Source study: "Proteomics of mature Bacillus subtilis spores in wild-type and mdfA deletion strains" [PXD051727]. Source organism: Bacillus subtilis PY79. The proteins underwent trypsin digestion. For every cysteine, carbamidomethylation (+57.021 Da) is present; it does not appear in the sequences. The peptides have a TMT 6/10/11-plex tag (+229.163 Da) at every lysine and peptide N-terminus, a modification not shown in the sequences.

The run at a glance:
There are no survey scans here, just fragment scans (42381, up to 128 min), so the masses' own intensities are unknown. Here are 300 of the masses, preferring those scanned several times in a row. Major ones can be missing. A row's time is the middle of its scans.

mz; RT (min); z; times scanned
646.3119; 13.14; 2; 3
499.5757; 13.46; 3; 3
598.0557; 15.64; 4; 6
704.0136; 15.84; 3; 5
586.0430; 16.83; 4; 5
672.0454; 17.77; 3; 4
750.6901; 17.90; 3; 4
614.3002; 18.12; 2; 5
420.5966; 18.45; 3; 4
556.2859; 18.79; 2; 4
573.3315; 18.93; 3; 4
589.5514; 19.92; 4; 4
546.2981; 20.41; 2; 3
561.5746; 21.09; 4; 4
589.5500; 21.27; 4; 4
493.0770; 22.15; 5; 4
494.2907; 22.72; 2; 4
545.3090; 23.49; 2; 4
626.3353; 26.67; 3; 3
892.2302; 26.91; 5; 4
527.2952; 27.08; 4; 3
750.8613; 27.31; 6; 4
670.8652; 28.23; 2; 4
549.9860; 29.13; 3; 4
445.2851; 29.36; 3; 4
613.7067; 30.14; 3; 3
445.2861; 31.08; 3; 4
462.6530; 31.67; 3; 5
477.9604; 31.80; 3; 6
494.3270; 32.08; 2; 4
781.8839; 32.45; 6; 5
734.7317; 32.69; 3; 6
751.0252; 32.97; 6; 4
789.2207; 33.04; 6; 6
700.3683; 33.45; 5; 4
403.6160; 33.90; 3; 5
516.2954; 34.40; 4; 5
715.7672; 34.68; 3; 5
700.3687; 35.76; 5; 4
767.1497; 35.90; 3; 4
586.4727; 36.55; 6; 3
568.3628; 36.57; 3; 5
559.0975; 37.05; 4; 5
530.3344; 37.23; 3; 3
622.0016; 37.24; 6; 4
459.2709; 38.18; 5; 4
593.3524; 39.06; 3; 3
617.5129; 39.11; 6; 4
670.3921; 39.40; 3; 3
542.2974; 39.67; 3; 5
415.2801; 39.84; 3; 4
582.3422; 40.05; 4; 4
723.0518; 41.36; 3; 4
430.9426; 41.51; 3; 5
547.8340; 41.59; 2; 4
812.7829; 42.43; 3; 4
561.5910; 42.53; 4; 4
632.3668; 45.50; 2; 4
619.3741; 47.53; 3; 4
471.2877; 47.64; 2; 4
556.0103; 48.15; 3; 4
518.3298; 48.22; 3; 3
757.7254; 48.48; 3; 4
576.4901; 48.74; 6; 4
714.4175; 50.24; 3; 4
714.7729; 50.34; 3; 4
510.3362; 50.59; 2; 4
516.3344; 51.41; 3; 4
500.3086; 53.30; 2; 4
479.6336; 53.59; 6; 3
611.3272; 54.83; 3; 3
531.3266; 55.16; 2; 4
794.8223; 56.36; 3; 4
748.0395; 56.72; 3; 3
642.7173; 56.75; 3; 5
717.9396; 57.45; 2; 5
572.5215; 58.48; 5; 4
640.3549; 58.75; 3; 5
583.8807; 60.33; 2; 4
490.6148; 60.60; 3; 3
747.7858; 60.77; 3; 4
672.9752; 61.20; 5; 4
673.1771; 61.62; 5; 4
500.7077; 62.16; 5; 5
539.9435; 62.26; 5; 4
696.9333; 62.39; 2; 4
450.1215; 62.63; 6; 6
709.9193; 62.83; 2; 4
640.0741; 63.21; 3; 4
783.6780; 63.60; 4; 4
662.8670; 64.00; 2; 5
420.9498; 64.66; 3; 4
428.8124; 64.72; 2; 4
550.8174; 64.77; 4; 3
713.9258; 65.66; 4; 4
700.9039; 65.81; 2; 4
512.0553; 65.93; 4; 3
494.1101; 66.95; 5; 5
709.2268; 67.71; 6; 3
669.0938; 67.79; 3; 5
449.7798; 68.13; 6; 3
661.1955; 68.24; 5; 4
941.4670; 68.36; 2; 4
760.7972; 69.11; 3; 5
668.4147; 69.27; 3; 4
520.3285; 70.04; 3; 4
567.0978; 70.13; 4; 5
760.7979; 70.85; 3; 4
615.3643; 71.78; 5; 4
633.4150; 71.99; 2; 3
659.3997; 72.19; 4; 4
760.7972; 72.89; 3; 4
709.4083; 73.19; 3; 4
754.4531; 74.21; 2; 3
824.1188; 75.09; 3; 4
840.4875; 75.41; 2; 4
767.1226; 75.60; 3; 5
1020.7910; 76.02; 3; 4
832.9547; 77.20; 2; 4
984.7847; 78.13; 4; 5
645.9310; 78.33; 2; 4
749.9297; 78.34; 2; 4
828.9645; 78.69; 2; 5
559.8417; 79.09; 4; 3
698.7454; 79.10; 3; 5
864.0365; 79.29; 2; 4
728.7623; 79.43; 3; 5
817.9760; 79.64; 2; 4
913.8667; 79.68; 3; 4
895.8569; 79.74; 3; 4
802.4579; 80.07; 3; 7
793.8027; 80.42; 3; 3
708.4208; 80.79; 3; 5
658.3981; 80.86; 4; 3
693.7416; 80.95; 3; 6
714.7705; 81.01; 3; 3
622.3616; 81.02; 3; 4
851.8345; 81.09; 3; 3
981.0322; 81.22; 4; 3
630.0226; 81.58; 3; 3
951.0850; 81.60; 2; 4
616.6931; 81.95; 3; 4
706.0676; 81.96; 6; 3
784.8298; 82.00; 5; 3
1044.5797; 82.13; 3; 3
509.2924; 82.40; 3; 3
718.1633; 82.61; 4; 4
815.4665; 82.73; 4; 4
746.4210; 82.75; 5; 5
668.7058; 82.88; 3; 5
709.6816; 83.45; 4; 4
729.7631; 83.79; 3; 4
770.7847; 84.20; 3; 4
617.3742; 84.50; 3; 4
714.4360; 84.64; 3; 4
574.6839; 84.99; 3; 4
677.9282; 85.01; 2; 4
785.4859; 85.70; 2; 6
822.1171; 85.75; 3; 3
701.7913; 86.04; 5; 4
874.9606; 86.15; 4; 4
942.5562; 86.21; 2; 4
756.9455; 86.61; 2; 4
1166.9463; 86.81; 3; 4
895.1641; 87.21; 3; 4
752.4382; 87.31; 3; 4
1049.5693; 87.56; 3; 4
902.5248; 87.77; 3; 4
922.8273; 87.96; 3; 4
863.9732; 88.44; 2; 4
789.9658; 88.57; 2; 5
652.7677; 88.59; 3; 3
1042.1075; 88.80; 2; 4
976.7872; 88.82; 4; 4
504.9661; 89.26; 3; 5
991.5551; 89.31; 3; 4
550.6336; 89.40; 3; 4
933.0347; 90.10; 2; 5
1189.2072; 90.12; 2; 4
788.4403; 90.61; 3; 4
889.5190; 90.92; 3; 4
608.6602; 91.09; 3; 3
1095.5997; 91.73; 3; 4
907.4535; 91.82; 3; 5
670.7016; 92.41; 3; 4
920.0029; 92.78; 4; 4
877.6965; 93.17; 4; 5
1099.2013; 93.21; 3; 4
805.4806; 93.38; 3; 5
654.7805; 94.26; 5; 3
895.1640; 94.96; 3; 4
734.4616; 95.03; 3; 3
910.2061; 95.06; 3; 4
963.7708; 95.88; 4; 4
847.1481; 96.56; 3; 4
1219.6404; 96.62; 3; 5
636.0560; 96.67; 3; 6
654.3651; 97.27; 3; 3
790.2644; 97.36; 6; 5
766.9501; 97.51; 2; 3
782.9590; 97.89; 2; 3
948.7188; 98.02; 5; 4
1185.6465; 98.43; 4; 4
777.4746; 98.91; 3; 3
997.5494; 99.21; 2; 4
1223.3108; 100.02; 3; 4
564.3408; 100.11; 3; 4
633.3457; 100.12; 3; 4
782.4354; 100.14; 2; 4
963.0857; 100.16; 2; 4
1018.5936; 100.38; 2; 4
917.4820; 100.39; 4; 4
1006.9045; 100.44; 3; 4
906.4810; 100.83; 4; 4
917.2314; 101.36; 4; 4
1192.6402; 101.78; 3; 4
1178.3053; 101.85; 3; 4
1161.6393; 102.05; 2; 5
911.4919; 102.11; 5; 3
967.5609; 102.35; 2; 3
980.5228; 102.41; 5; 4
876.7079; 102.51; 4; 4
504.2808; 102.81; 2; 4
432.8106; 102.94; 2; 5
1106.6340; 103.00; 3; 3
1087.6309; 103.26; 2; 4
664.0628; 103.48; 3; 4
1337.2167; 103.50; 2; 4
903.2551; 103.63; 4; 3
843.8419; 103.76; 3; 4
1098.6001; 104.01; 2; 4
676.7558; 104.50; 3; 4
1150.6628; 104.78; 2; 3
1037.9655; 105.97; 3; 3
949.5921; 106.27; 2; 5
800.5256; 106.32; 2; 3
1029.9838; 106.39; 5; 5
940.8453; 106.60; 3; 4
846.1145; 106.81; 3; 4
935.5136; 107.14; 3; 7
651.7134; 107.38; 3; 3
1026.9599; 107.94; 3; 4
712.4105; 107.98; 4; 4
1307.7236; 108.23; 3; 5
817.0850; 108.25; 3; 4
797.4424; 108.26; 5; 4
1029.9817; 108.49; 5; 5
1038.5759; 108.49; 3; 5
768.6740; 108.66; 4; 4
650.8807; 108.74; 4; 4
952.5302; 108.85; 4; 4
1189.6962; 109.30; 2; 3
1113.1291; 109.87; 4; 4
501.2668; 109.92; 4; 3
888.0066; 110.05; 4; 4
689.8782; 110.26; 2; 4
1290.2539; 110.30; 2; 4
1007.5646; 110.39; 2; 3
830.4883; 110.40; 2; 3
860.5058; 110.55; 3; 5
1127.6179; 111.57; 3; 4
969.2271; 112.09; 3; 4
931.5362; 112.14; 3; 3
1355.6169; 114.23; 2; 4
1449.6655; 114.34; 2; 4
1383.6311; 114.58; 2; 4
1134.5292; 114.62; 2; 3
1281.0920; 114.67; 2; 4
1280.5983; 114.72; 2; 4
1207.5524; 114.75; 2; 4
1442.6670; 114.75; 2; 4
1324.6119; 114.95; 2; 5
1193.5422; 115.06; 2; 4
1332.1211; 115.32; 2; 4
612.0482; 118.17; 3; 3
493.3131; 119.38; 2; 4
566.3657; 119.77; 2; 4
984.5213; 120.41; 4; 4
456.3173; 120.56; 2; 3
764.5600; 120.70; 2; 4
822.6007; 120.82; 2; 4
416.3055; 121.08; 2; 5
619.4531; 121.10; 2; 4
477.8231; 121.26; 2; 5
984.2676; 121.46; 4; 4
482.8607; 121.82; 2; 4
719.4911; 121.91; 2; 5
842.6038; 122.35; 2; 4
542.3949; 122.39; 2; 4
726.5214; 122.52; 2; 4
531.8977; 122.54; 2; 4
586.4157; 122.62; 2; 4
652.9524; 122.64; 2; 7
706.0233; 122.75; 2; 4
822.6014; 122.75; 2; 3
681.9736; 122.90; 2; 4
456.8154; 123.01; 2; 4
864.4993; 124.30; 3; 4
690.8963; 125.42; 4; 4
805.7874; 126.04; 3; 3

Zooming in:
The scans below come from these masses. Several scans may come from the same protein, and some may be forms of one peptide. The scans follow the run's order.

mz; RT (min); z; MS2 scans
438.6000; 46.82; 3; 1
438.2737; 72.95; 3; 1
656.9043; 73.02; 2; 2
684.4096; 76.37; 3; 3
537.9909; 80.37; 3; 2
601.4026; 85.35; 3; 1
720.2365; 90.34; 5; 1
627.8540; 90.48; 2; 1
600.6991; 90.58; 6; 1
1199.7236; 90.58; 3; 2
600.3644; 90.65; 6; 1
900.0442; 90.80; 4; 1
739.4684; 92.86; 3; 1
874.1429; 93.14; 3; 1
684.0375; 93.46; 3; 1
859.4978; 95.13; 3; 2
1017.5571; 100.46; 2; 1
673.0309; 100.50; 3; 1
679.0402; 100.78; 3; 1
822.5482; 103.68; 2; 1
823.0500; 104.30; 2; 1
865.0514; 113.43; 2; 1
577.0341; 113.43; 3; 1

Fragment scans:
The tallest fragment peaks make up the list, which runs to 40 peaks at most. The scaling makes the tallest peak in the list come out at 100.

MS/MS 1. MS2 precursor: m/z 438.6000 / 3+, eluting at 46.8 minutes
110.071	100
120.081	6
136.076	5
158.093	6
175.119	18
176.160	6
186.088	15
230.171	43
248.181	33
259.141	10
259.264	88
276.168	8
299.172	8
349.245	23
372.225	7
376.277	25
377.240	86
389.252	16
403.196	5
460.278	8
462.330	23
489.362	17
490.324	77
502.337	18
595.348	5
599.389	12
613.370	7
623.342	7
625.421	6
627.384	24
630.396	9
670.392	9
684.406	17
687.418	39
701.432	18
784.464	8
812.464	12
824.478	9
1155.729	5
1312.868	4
Marked peaks: {"y1 +R": 175.12, "y2 +T": 276.17, "y3 +L": 389.25, "y4 +I": 502.34, "y5 +Q": 630.40, "y6 +G": 687.42, "y7 +H": 824.48, "b1 +F": 377.24, "b2 +I": 490.32, "b3 +H": 627.38, "b4 +G": 684.41, "b5 +Q": 812.46, "y1-NH3": 158.09, "y2-NH3": 259.14, "y3-NH3": 372.23, "y5-NH3": 613.37, "y6-NH3": 670.39, "y8-H2O^2+": 460.28, "a1": 349.25, "a2": 462.33, "a3": 599.39, "a5": 784.46, "int GQ": 186.09, "int GQI": 299.17, "Imm-H": 110.07, "Imm-F": 120.08, "intact tag": 230.17}
Interpretation: FIHGQILTR
How sure: very high
Lower-ranked matches: nothing close
Source protein: PTS system fructose-specific EIIB component (levE, P26380)

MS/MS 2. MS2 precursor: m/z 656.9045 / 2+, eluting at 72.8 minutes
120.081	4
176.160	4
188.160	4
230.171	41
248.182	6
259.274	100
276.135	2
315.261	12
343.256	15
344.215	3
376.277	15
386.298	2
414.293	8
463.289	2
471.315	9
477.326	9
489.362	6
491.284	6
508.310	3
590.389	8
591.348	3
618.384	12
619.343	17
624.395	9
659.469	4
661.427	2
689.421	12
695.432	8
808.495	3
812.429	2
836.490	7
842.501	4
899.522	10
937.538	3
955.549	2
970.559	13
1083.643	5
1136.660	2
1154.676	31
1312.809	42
Marked peaks: {"y1 +K": 376.28, "y2 +T": 477.33, "y3 +F": 624.40, "y4 +A": 695.43, "y5 +F": 842.50, "y6 +G": 899.52, "y7 +A": 970.56, "b1 +L": 343.26, "b2 +A": 414.29, "b3 +G": 471.32, "b4 +F": 618.38, "b5 +A": 689.42, "b6 +F": 836.49, "b7 +T": 937.54, "a1": 315.26, "a2": 386.30, "a4": 590.39, "a5": 661.43, "a6": 808.50, "precursor": 1312.81, "int AGF": 276.14, "Imm-F": 120.08, "intact tag": 230.17}
Interpretation: LAGFAFTK
How sure: very high
Lower-ranked matches: nothing close
Source protein: 5-methyltetrahydropteroyltriglutamate--homocysteine methyltransferase (metE, P80877)

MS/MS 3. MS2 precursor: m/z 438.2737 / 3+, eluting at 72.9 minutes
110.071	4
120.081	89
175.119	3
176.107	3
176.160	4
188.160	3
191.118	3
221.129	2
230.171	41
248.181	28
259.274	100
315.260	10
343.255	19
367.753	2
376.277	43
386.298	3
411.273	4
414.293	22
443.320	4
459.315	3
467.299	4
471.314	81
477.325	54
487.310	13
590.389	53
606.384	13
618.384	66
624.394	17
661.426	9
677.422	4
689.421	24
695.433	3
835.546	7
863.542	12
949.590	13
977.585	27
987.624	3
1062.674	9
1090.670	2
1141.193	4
Same neutral mass as scan 2, in a different charge state and at about the same time. Recurring here: scan 2's b2, b3, b4, b5, y1, y2, y3 and y4.
Marked peaks: {"y1 +K": 376.28, "y2 +T": 477.33, "y3 +F": 624.39, "y4 +A": 695.43, "b1 +L": 343.26, "b2 +A": 414.29, "b3 +G": 471.31, "b4 +F": 618.38, "b5 +A": 689.42, "y2-H2O": 459.32, "y3-H2O": 606.38, "y4-H2O": 677.42, "a1": 315.26, "a2": 386.30, "a3": 443.32, "a4": 590.39, "a5": 661.43, "Imm-F": 120.08, "intact tag": 230.17}
Interpretation: LAGFAFTK
How sure: very high
Lower-ranked matches: nothing close
Source protein: 5-methyltetrahydropteroyltriglutamate--homocysteine methyltransferase (metE, P80877)

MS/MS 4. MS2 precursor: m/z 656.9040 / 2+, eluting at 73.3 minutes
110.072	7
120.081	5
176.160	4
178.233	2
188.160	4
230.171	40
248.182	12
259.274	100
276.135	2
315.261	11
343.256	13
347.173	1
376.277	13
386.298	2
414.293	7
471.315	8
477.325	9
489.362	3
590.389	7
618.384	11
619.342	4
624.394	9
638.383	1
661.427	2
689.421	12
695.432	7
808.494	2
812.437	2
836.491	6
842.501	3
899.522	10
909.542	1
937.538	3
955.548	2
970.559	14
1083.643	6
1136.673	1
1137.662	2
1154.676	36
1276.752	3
Same precursor as scan 2. The peaks in common include scan 2's b7, y1, y2, y3, y4, y5, y6 and y7.
Marked peaks: {"y1 +K": 376.28, "y2 +T": 477.33, "y3 +F": 624.39, "y4 +A": 695.43, "y5 +F": 842.50, "y6 +G": 899.52, "y7 +A": 970.56, "b1 +L": 343.26, "b2 +A": 414.29, "b3 +G": 471.32, "b4 +F": 618.38, "b5 +A": 689.42, "b6 +F": 836.49, "b7 +T": 937.54, "a1": 315.26, "a2": 386.30, "a4": 590.39, "a5": 661.43, "a6": 808.49, "a7": 909.54, "int AGF": 276.14, "int AGFA": 347.17, "Imm-F": 120.08, "intact tag": 230.17}
Interpretation: LAGFAFTK
How sure: very high
Lower-ranked matches: nothing close
Source protein: 5-methyltetrahydropteroyltriglutamate--homocysteine methyltransferase (metE, P80877)

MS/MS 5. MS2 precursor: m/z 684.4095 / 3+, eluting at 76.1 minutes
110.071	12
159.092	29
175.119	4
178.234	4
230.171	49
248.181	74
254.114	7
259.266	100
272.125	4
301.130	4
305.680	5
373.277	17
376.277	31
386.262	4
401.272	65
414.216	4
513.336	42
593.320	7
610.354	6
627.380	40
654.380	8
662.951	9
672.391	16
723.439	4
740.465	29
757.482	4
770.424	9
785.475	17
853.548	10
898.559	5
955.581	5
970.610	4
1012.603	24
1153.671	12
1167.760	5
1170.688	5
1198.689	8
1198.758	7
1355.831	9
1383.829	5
Marked peaks: none made
Interpretation: no confident match

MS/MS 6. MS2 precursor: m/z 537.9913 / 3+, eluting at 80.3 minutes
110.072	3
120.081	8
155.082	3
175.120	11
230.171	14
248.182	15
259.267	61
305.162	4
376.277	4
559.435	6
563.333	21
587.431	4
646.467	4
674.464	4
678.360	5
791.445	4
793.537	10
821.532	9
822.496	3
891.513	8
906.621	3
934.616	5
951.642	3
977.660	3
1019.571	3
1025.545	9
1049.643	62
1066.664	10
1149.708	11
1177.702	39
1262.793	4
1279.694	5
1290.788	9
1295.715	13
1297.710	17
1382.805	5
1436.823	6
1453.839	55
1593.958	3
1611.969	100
Marked peaks: {"y1 +R": 175.12, "y4 +QLF": 563.33, "y5 +D": 678.36, "y6 +L": 791.45, "y8 +SF": 1025.55, "b1 +K": 587.43, "b2 +S": 674.46, "b3 +F": 821.53, "b4 +L": 934.62, "b5 +D": 1049.64, "b6 +Q": 1177.70, "b7 +L": 1290.79, "y2-NH3": 305.16, "a1": 559.44, "a2": 646.47, "a3": 793.54, "a4": 906.62, "a6": 1149.71, "a7": 1262.79, "precursor": 1611.97, "Imm-F": 120.08, "intact tag": 230.17}
Interpretation: KSFLDQLFR
How sure: very high
Lower-ranked matches: nothing close
Source protein: Glutathione/L-cysteine transport system ATP-binding/permease protein CydC (cydC, P94366)

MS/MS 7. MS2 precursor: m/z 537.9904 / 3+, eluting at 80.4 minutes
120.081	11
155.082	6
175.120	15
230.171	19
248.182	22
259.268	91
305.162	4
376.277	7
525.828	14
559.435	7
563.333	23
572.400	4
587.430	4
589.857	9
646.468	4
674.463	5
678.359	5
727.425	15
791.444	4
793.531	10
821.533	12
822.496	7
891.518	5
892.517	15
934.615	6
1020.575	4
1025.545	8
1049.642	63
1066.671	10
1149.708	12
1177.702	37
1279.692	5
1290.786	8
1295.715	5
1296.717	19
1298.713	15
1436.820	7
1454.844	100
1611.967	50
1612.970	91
The same precursor as scan 6 and at about the same time. Recurring here: that scan's b5, b6, b7, y1, y4, y5, y6 and y8.
Marked peaks: {"y1 +R": 175.12, "y4 +QLF": 563.33, "y5 +D": 678.36, "y6 +L": 791.44, "y8 +SF": 1025.55, "b1 +K": 587.43, "b2 +S": 674.46, "b3 +F": 821.53, "b4 +L": 934.62, "b5 +D": 1049.64, "b6 +Q": 1177.70, "b7 +L": 1290.79, "y2-NH3": 305.16, "a1": 559.44, "a2": 646.47, "a3": 793.53, "a6": 1149.71, "precursor": 1611.97, "Imm-F": 120.08, "intact tag": 230.17, "precursor iso1": 1612.97}
Interpretation: KSFLDQLFR
How sure: very high
Lower-ranked matches: nothing close
Source protein: Glutathione/L-cysteine transport system ATP-binding/permease protein CydC (cydC, P94366)

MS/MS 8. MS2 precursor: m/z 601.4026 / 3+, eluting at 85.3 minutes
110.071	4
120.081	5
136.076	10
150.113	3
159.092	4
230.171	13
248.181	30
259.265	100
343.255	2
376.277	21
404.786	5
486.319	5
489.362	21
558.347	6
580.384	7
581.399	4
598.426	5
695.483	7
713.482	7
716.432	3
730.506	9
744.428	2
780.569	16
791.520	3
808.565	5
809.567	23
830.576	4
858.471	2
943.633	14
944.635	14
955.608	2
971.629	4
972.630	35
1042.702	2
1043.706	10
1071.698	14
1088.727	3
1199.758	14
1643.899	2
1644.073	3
Marked peaks: {"y1 +K": 376.28, "y2 +L": 489.36, "y4 +QL": 730.51, "b3 +RLV": 598.43, "b4 +P": 695.48, "b5 +L": 808.57, "b5^2+": 404.79, "b6 +Y": 971.63, "b6^2+": 486.32, "y4-NH3": 713.48, "b3-NH3": 581.40, "a5": 780.57, "a6": 943.63, "Imm-Y": 136.08, "intact tag": 230.17, "b5 iso1": 809.57, "a6 iso1": 944.64, "b6 iso1": 972.63}
Interpretation: RLVPLYVQLLK at M+2
How sure: very high
Lower-ranked matches: nothing close
Source protein: 5-methyltetrahydropteroyltriglutamate--homocysteine methyltransferase (metE, P80877)

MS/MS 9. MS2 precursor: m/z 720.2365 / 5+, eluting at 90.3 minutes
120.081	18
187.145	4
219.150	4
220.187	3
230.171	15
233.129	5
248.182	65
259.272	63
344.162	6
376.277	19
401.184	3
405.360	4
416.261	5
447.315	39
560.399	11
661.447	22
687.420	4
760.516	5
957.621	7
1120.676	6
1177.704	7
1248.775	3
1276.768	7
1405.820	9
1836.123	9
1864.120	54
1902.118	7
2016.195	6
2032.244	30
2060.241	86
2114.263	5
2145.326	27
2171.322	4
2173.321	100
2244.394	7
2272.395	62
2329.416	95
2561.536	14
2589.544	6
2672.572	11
Marked peaks: {"y1 +K": 376.28, "y2 +A": 447.32, "y3 +L": 560.40, "y4 +T": 661.45, "y5 +V": 760.52, "b4": 957.62, "b5 +Y": 1120.68, "b6 +G": 1177.70, "b7 +V": 1276.77, "b8 +E": 1405.82, "b10 +TK": 1864.12, "b12 +PV": 2060.24, "b12^3+": 687.42, "b13 +I": 2173.32, "b14 +V": 2272.40, "b15 +G": 2329.42, "b17 +PY": 2589.54, "b18-H2O": 2672.57, "a7": 1248.78, "a10": 1836.12, "a12": 2032.24, "a13": 2145.33, "a14": 2244.39, "a17": 2561.54, "Imm-F": 120.08, "intact tag": 230.17}
Interpretation: IKQEYGVETKPVIVGPYTFVTLAK
How sure: very high
Lower-ranked matches: nothing close
Source protein: 5-methyltetrahydropteroyltriglutamate--homocysteine methyltransferase (metE, P80877)

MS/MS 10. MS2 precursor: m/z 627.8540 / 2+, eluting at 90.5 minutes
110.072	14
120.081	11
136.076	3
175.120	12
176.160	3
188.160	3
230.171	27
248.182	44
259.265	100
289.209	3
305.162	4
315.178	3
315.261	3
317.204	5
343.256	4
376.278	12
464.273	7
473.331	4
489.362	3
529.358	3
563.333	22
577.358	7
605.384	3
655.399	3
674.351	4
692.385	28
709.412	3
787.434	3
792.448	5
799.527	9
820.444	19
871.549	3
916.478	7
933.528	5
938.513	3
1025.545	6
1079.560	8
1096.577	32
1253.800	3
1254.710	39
Compared with scan 7, the neutral mass is about 357.26 Da lighter. Shared peaks include that scan's y1 and y4. Shifted by that mass: scan 7's b2 to 317.20 (b1 here), b3 to 464.27 (b2 here), b4 to 577.36 (b3 here), b5 to 692.39 (b4 here), b6 to 820.44 (b5 here).
Marked peaks: {"y1 +R": 175.12, "y4 +QLF": 563.33, "y7 +FLD": 938.51, "b1 +S": 317.20, "b2 +F": 464.27, "b3 +L": 577.36, "b4 +D": 692.39, "b5 +Q": 820.44, "b6 +L": 933.53, "y2-NH3": 305.16, "a1": 289.21, "a5": 792.45, "precursor": 1254.71, "Imm-F": 120.08, "intact tag": 230.17}
Interpretation: SFLDQLFR
How sure: very high
Lower-ranked matches: nothing close
Source protein: Glutathione/L-cysteine transport system ATP-binding/permease protein CydC (cydC, P94366)

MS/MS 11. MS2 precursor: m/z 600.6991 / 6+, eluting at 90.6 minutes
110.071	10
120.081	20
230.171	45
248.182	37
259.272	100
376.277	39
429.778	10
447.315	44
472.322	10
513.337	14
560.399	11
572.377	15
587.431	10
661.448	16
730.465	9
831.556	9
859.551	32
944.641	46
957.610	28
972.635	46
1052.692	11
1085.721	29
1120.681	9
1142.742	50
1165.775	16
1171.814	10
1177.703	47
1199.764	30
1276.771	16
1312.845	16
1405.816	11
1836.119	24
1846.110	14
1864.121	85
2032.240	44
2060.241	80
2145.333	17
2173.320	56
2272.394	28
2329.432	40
Marked peaks: {"y1 +K": 376.28, "y2 +A": 447.32, "y3 +L": 560.40, "y4 +T": 661.45, "b4": 957.61, "b5 +Y": 1120.68, "b6 +G": 1177.70, "b7 +V": 1276.77, "b8 +E": 1405.82, "b10 +TK": 1864.12, "b12 +PV": 2060.24, "b13 +I": 2173.32, "b14 +V": 2272.39, "b15 +G": 2329.43, "b10-H2O": 1846.11, "a10": 1836.12, "a12": 2032.24, "a13": 2145.33, "Imm-F": 120.08, "intact tag": 230.17}
Interpretation: IKQEYGVETKPVIVGPYTFVTLAK at M+2
How sure: very high
Lower-ranked matches: nothing close
Source protein: 5-methyltetrahydropteroyltriglutamate--homocysteine methyltransferase (metE, P80877)

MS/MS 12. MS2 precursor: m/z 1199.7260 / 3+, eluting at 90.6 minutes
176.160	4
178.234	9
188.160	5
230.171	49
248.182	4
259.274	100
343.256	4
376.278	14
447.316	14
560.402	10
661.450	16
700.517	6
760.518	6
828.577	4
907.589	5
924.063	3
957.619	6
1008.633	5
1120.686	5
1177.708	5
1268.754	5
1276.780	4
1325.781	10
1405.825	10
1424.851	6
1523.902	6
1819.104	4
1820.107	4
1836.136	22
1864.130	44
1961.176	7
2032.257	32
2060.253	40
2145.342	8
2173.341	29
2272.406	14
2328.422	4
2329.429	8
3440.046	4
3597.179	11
Same neutral mass as scan 9, at another charge and at about the same time. The peaks in common include scan 9's b13, b14, b15, y1, y2, y3, y4 and y5.
Marked peaks: {"y1 +K": 376.28, "y2 +A": 447.32, "y3 +L": 560.40, "y4 +T": 661.45, "y5 +V": 760.52, "y6 +F": 907.59, "y7 +T": 1008.63, "y9 +PY": 1268.75, "y10 +G": 1325.78, "y11 +V": 1424.85, "b1 +I": 343.26, "b2 +K": 700.52, "b3 +Q": 828.58, "b4 +E": 957.62, "b5 +Y": 1120.69, "b6 +G": 1177.71, "b7 +V": 1276.78, "b8 +E": 1405.83, "b10 +TK": 1864.13, "b11 +P": 1961.18, "b12 +V": 2060.25, "b13 +I": 2173.34, "b14 +V": 2272.41, "b15 +G": 2329.43, "b10-NH3^2+": 924.06, "a10": 1836.14, "a12": 2032.26, "a13": 2145.34, "precursor": 3597.18, "intact tag": 230.17}
Interpretation: IKQEYGVETKPVIVGPYTFVTLAK
How sure: very high
Lower-ranked matches: nothing close
Source protein: 5-methyltetrahydropteroyltriglutamate--homocysteine methyltransferase (metE, P80877)

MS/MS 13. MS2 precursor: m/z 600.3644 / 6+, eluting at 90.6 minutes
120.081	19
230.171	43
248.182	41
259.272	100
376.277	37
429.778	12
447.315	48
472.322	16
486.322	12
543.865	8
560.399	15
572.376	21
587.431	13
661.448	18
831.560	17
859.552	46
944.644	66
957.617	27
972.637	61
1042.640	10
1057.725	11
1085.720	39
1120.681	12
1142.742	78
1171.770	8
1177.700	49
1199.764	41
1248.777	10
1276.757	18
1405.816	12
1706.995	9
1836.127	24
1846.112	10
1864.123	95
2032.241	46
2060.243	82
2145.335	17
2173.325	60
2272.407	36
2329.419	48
The same neutral mass as scan 9, at another charge and at about the same time. Shared peaks include scan 9's b12, b13, b14, b15, y1, y2, y3 and y4.
Marked peaks: {"y1 +K": 376.28, "y2 +A": 447.32, "y3 +L": 560.40, "y4 +T": 661.45, "b4": 957.62, "b5 +Y": 1120.68, "b6 +G": 1177.70, "b8 +VE": 1405.82, "b10 +TK": 1864.12, "b12 +PV": 2060.24, "b13 +I": 2173.33, "b14 +V": 2272.41, "b15 +G": 2329.42, "b10-H2O": 1846.11, "a10": 1836.13, "a12": 2032.24, "a13": 2145.34, "Imm-F": 120.08, "intact tag": 230.17}
Interpretation: IKQEYGVETKPVIVGPYTFVTLAK
How sure: very high
Lower-ranked matches: nothing close
Source protein: 5-methyltetrahydropteroyltriglutamate--homocysteine methyltransferase (metE, P80877)

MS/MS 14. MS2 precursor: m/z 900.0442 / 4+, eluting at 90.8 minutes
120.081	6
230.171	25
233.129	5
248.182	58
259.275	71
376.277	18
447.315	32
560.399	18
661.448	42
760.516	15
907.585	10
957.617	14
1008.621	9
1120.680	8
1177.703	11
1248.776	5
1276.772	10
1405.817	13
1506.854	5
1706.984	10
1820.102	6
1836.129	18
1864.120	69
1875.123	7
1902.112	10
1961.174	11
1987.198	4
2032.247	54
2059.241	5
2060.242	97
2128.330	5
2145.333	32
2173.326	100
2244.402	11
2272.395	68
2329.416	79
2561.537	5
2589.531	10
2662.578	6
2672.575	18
Same neutral mass as scan 9, in a different charge state and at about the same time. Shared peaks include scan 9's b14, b15, b17, y1, y2, y3, y4 and y5.
Marked peaks: {"y1 +K": 376.28, "y2 +A": 447.32, "y3 +L": 560.40, "y4 +T": 661.45, "y5 +V": 760.52, "y6 +F": 907.59, "b4": 957.62, "b5 +Y": 1120.68, "b6 +G": 1177.70, "b7 +V": 1276.77, "b8 +E": 1405.82, "b9 +T": 1506.85, "b10 +K": 1864.12, "b11 +P": 1961.17, "b12 +V": 2060.24, "b13 +I": 2173.33, "b14 +V": 2272.40, "b15 +G": 2329.42, "b17 +PY": 2589.53, "b18-H2O": 2672.58, "a7": 1248.78, "a10": 1836.13, "a12": 2032.25, "a13": 2145.33, "a14": 2244.40, "a17": 2561.54, "Imm-F": 120.08, "intact tag": 230.17}
Interpretation: IKQEYGVETKPVIVGPYTFVTLAK
How sure: very high
Lower-ranked matches: nothing close
Source protein: 5-methyltetrahydropteroyltriglutamate--homocysteine methyltransferase (metE, P80877)

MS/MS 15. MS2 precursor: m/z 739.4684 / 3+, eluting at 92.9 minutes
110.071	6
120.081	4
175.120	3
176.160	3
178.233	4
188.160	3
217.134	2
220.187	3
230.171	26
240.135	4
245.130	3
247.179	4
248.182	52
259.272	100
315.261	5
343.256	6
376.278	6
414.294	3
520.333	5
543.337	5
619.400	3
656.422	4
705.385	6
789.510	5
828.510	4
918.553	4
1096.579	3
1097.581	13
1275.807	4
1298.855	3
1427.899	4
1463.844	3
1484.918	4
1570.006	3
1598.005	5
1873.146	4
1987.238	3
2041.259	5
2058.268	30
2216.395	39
Marked peaks: {"y1 +K": 376.28, "y3 +SG": 520.33, "y4 +V": 619.40, "y6 +GL": 789.51, "y7 +E": 918.55, "y8 +K": 1275.81, "b1 +L": 343.26, "b2 +A": 414.29, "b3 +E": 543.34, "b4 +L": 656.42, "b6 +TA": 828.51, "b8 +LK": 1298.86, "b9 +E": 1427.90, "b10 +G": 1484.92, "b11 +L": 1598.01, "a1": 315.26, "a11": 1570.01, "precursor": 2216.40, "intact tag": 230.17}
Interpretation: LAELTALKEGLVSGK
How sure: very high
Lower-ranked matches: nothing close
Source protein: 5-methyltetrahydropteroyltriglutamate--homocysteine methyltransferase (metE, P80877)

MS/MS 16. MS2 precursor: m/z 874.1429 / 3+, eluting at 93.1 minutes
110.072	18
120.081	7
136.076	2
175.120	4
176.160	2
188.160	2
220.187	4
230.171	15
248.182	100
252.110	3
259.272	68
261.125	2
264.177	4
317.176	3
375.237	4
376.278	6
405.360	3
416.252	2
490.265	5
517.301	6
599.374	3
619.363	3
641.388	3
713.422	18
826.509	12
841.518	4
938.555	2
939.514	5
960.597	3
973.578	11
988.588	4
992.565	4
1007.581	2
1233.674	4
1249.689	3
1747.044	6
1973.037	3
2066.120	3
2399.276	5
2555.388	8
Marked peaks: {"y1 +R": 175.12, "y3 +IS": 375.24, "y4 +D": 490.27, "b8-CH4SO": 938.56, "Imm-F": 120.08, "intact tag": 230.17}
Interpretation: GM[+15.9949]LTGPVTILNWSFPRNDISR at M+1
How sure: low
Lower-ranked matches: GM[+15.9949]LTGPVTILNWSFPRN[+0.9840]DISR - very low
Deamidation and a 13C precursor both add about 1 Da.
Source protein: 5-methyltetrahydropteroyltriglutamate--homocysteine methyltransferase (metE, P80877), if the peptide is right

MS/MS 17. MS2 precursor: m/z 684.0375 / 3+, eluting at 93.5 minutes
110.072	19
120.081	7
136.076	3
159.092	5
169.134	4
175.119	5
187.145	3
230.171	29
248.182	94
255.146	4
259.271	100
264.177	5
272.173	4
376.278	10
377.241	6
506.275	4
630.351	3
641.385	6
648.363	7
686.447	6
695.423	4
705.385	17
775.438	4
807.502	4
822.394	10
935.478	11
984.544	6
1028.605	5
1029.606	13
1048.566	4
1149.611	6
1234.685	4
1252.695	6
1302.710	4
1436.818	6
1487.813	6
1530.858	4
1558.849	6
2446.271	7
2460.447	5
Marked peaks: {"y1 +R": 175.12, "y2 +P": 272.17, "y4 +SF": 506.28, "y6 +NW[+15.9949]": 822.39, "y7 +L": 935.48, "y8 +I": 1048.57, "y9 +T": 1149.61, "b4": 648.36, "b5 +G": 705.39, "y2-NH3": 255.15, "b4-H2O": 630.35, "b5-CH4SO": 641.39, "b8-H2O": 984.54, "Imm-F": 120.08, "Imm-W": 159.09, "intact tag": 230.17}
Interpretation: GM[+15.9949]LTGPVTILNW[+15.9949]SFPR
How sure: moderate
Lower-ranked matches: nothing close
Source protein: 5-methyltetrahydropteroyltriglutamate--homocysteine methyltransferase (metE, P80877), if the peptide is right

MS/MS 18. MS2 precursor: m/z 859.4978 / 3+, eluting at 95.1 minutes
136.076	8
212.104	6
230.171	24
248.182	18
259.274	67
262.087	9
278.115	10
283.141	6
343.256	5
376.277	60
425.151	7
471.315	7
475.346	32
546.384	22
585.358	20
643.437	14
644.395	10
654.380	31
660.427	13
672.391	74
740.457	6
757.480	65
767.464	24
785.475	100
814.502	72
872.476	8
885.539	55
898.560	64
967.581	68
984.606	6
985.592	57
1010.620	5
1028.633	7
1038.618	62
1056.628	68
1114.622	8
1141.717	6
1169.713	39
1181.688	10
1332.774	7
Marked peaks: {"y1 +K": 376.28, "y3 +VA": 546.38, "y4 +P": 643.44, "b5": 872.48, "intact tag": 230.17}
Interpretation: VDELWIQPSSSLLHVPVAK
How sure: low
Lower-ranked matches: PARSVEFTEEQQKLVK - very low
Another sequence also explains some of the peaks.
Source protein: 5-methyltetrahydropteroyltriglutamate--homocysteine methyltransferase (metE, P80877), if the peptide is right

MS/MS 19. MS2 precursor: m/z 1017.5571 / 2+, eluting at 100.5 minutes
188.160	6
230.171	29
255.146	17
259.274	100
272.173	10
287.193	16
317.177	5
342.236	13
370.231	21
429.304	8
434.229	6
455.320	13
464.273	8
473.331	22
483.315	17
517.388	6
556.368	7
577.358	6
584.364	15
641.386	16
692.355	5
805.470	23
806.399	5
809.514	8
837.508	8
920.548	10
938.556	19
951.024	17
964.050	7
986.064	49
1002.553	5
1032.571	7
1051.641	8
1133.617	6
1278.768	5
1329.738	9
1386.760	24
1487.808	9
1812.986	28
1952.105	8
Marked peaks: {"y2 +PR": 272.17, "y5 +WSF": 692.36, "y6 +N": 806.40, "y8 +IL": 1032.57, "y9 +T": 1133.62, "y11 +PV": 1329.74, "y12 +G": 1386.76, "y13 +T": 1487.81, "b1 +G": 287.19, "b2 +M[+15.9949]": 434.23, "b8": 1002.55, "y2-NH3": 255.15, "b2-CH4SO": 370.23, "b3-CH4SO": 483.32, "b4-CH4SO": 584.36, "b5-CH4SO": 641.39, "b7-CH4SO": 837.51, "b8-CH4SO": 938.56, "b9-CH4SO": 1051.64, "b11-CH4SO": 1278.77, "intact tag": 230.17}
Interpretation: GM[+15.9949]LTGPVTILNWSFPR
How sure: very high
Lower-ranked matches: nothing close
Source protein: 5-methyltetrahydropteroyltriglutamate--homocysteine methyltransferase (metE, P80877)

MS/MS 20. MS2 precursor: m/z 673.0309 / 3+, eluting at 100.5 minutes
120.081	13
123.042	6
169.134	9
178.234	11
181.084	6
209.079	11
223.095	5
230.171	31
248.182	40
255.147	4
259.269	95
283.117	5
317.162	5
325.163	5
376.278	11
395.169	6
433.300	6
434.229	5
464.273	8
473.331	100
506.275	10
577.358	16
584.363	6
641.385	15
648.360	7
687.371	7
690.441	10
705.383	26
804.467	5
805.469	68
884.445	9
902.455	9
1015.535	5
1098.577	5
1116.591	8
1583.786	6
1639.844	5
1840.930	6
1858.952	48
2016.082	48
Marked peaks: {"y4": 506.28, "y7 +LN[-17.0265]W": 902.46, "y8 +I": 1015.54, "y9 +T": 1116.59, "b2 +GM[+15.9949]": 434.23, "b4 +LT": 648.36, "b5 +G": 705.38, "y2-NH3": 255.15, "y7-H2O": 884.45, "y9-H2O": 1098.58, "b4-CH4SO": 584.36, "b5-CH4SO": 641.39, "b5-H2O": 687.37, "Imm-F": 120.08, "intact tag": 230.17}
Interpretation: GM[+15.9949]LTGPVTILN[-17.0265]WSFPR
How sure: low
Lower-ranked matches: nothing close
Source protein: 5-methyltetrahydropteroyltriglutamate--homocysteine methyltransferase (metE, P80877), if the peptide is right

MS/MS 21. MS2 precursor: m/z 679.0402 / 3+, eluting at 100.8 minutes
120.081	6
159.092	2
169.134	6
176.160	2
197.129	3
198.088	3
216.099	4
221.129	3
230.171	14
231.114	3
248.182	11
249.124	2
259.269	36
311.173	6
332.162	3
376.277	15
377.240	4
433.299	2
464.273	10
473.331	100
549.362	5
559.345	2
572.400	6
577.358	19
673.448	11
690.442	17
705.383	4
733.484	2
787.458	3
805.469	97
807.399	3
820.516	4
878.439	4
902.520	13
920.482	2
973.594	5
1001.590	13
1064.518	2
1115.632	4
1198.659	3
Marked peaks: {"b5": 705.38, "b9": 1115.63, "Imm-F": 120.08, "Imm-W": 159.09, "intact tag": 230.17}
Interpretation: GM[+15.9949]LTGPVTILNWSFPR at M+1
How sure: very low
Lower-ranked matches: nothing close
Source protein: 5-methyltetrahydropteroyltriglutamate--homocysteine methyltransferase (metE, P80877), if the peptide is right

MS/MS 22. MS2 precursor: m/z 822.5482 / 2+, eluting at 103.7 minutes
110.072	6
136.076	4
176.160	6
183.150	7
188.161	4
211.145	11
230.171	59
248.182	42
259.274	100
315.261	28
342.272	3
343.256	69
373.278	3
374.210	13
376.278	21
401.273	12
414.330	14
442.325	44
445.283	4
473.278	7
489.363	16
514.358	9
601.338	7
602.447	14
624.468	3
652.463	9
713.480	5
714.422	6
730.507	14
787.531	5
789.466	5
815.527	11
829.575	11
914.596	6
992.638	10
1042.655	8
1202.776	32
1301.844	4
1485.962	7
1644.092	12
Marked peaks: {"y1 +K": 376.28, "y2 +L": 489.36, "y3 +L": 602.45, "y4 +Q": 730.51, "y5 +V": 829.58, "y6 +Y": 992.64, "y8 +PL": 1202.78, "y9 +V": 1301.84, "b1 +L": 343.26, "b2 +V": 442.33, "b4 +PL": 652.46, "b5 +Y": 815.53, "b6 +V": 914.60, "b7 +Q": 1042.66, "y4-NH3": 713.48, "a1": 315.26, "a2": 414.33, "a4": 624.47, "a5": 787.53, "precursor": 1644.09, "int PL-CO": 183.15, "int PL": 211.15, "int PLY": 374.21, "int VPLY": 473.28, "int PLYVQ": 601.34, "int PLYVQL": 714.42, "Imm-Y": 136.08, "intact tag": 230.17}
Interpretation: LVPLYVQLLK
How sure: very high
Lower-ranked matches: nothing close
Source protein: 5-methyltetrahydropteroyltriglutamate--homocysteine methyltransferase (metE, P80877)

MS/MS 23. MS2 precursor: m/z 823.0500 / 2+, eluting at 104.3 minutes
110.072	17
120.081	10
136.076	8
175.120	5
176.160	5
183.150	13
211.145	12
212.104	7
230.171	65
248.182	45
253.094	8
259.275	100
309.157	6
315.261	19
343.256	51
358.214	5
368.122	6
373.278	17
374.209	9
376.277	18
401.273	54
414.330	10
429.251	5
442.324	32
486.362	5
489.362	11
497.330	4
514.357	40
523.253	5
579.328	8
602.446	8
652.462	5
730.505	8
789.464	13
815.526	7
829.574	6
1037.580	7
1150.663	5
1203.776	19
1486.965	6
Marked peaks: {"y1 +K": 376.28, "y2 +L": 489.36, "y3 +L": 602.45, "y4 +Q": 730.51, "y5 +V": 829.57, "b1 +L": 343.26, "b2 +V": 442.32, "b4 +PL": 652.46, "b5 +Y": 815.53, "a1": 315.26, "a2": 414.33, "int PLY": 374.21, "Imm-Y": 136.08, "intact tag": 230.17}
Interpretation: LVPLYVQLLK at M+1
How sure: very high
Lower-ranked matches: nothing close
Source protein: 5-methyltetrahydropteroyltriglutamate--homocysteine methyltransferase (metE, P80877)

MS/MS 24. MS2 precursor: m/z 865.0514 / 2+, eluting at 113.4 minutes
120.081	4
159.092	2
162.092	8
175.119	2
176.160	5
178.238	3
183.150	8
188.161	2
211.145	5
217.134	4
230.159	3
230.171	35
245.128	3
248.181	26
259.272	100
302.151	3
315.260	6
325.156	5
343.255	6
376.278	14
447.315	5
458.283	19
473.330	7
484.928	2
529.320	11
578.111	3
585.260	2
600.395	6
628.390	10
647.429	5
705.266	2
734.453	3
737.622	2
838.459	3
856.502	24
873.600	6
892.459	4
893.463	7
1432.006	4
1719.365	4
Marked peaks: {"y1 +K": 376.28, "y2 +A": 447.32, "y4 +SI": 647.43, "y6 +IL": 873.60, "b1 +L": 343.26, "b2 +D": 458.28, "b3 +A": 529.32, "b4 +V": 628.39, "b6 +LD": 856.50, "a1": 315.26, "a4": 600.40, "intact tag": 230.17}
Interpretation: LDAVLDILSIAK
How sure: low
Lower-ranked matches: LDAVLDIISIAK - low
I/L variants: identical fragment masses.
Source protein: 5-methyltetrahydropteroyltriglutamate--homocysteine methyltransferase (metE, P80877)

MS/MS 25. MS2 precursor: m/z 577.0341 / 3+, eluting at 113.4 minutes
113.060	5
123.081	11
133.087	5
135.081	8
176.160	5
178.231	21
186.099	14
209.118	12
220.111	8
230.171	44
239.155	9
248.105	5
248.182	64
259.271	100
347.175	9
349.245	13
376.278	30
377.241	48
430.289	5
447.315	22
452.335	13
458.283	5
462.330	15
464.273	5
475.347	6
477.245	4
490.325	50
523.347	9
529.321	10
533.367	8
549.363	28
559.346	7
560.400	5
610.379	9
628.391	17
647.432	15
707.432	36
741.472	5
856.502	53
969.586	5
Marked peaks: {"y1 +K": 376.28, "y2 +A": 447.32, "y3 +I": 560.40, "y4 +S": 647.43, "b2 +LD": 458.28, "b3 +A": 529.32, "b4 +V": 628.39, "b5 +L": 741.47, "b6 +D": 856.50, "b7 +I": 969.59, "b4-H2O": 610.38, "a2": 430.29, "intact tag": 230.17}
Interpretation: LDAVLDILSIAK
How sure: low
Lower-ranked matches: LDAVLDIISIAK - low
I/L variants: identical fragment masses.
Source protein: 5-methyltetrahydropteroyltriglutamate--homocysteine methyltransferase (metE, P80877)

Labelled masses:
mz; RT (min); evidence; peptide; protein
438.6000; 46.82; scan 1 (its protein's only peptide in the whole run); FIHGQILTR; levE (rests on one peptide)
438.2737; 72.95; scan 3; LAGFAFTK; metE
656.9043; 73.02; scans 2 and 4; LAGFAFTK; metE
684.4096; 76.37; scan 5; not assigned; -
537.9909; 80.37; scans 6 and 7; KSFLDQLFR; cydC
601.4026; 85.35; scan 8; RLVPLYVQLLK at M+2; metE
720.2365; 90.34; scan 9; IKQEYGVETKPVIVGPYTFVTLAK; metE
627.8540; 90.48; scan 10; SFLDQLFR; cydC
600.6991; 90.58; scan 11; IKQEYGVETKPVIVGPYTFVTLAK at M+2; metE
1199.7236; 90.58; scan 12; IKQEYGVETKPVIVGPYTFVTLAK; metE
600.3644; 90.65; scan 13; IKQEYGVETKPVIVGPYTFVTLAK; metE
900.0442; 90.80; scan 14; IKQEYGVETKPVIVGPYTFVTLAK; metE
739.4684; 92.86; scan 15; LAELTALKEGLVSGK; metE
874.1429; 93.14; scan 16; GM[+15.9949]LTGPVTILNWSFPRNDISR at M+1 (only a guess); metE, if the peptide is right
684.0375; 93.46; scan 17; GM[+15.9949]LTGPVTILNW[+15.9949]SFPR (uncertain); metE, if the peptide is right
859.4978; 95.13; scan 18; VDELWIQPSSSLLHVPVAK (uncertain); metE, if the peptide is right
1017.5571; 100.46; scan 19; GM[+15.9949]LTGPVTILNWSFPR; metE
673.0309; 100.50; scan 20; GM[+15.9949]LTGPVTILN[-17.0265]WSFPR (only a guess); metE, if the peptide is right
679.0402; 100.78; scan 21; GM[+15.9949]LTGPVTILNWSFPR at M+1 (only a guess); metE, if the peptide is right
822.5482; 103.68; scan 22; LVPLYVQLLK; metE
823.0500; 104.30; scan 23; LVPLYVQLLK at M+1; metE
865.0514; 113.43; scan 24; LDAVLDILSIAK (I or L uncertain); metE
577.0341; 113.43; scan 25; LDAVLDILSIAK (I or L uncertain); metE

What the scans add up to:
- Scans 2, 3, 4, 8, 9, 11, 12, 13, 14, 15, 19, 22, 23, 24 and 25: 7 peptides of 5-methyltetrahydropteroyltriglutamate--homocysteine methyltransferase (metE, P80877). These scans cover residues 145-168, 181-191, 303-314, 354-368, 502-509 and 554-569 of its 762 residues. Scans 16, 17, 18, 20 and 21 may belong here too.
- Scans 6, 7 and 10: 2 peptides of Glutathione/L-cysteine transport system ATP-binding/permease protein CydC (cydC, P94366). These scans cover residues 90-98 of its 567 residues.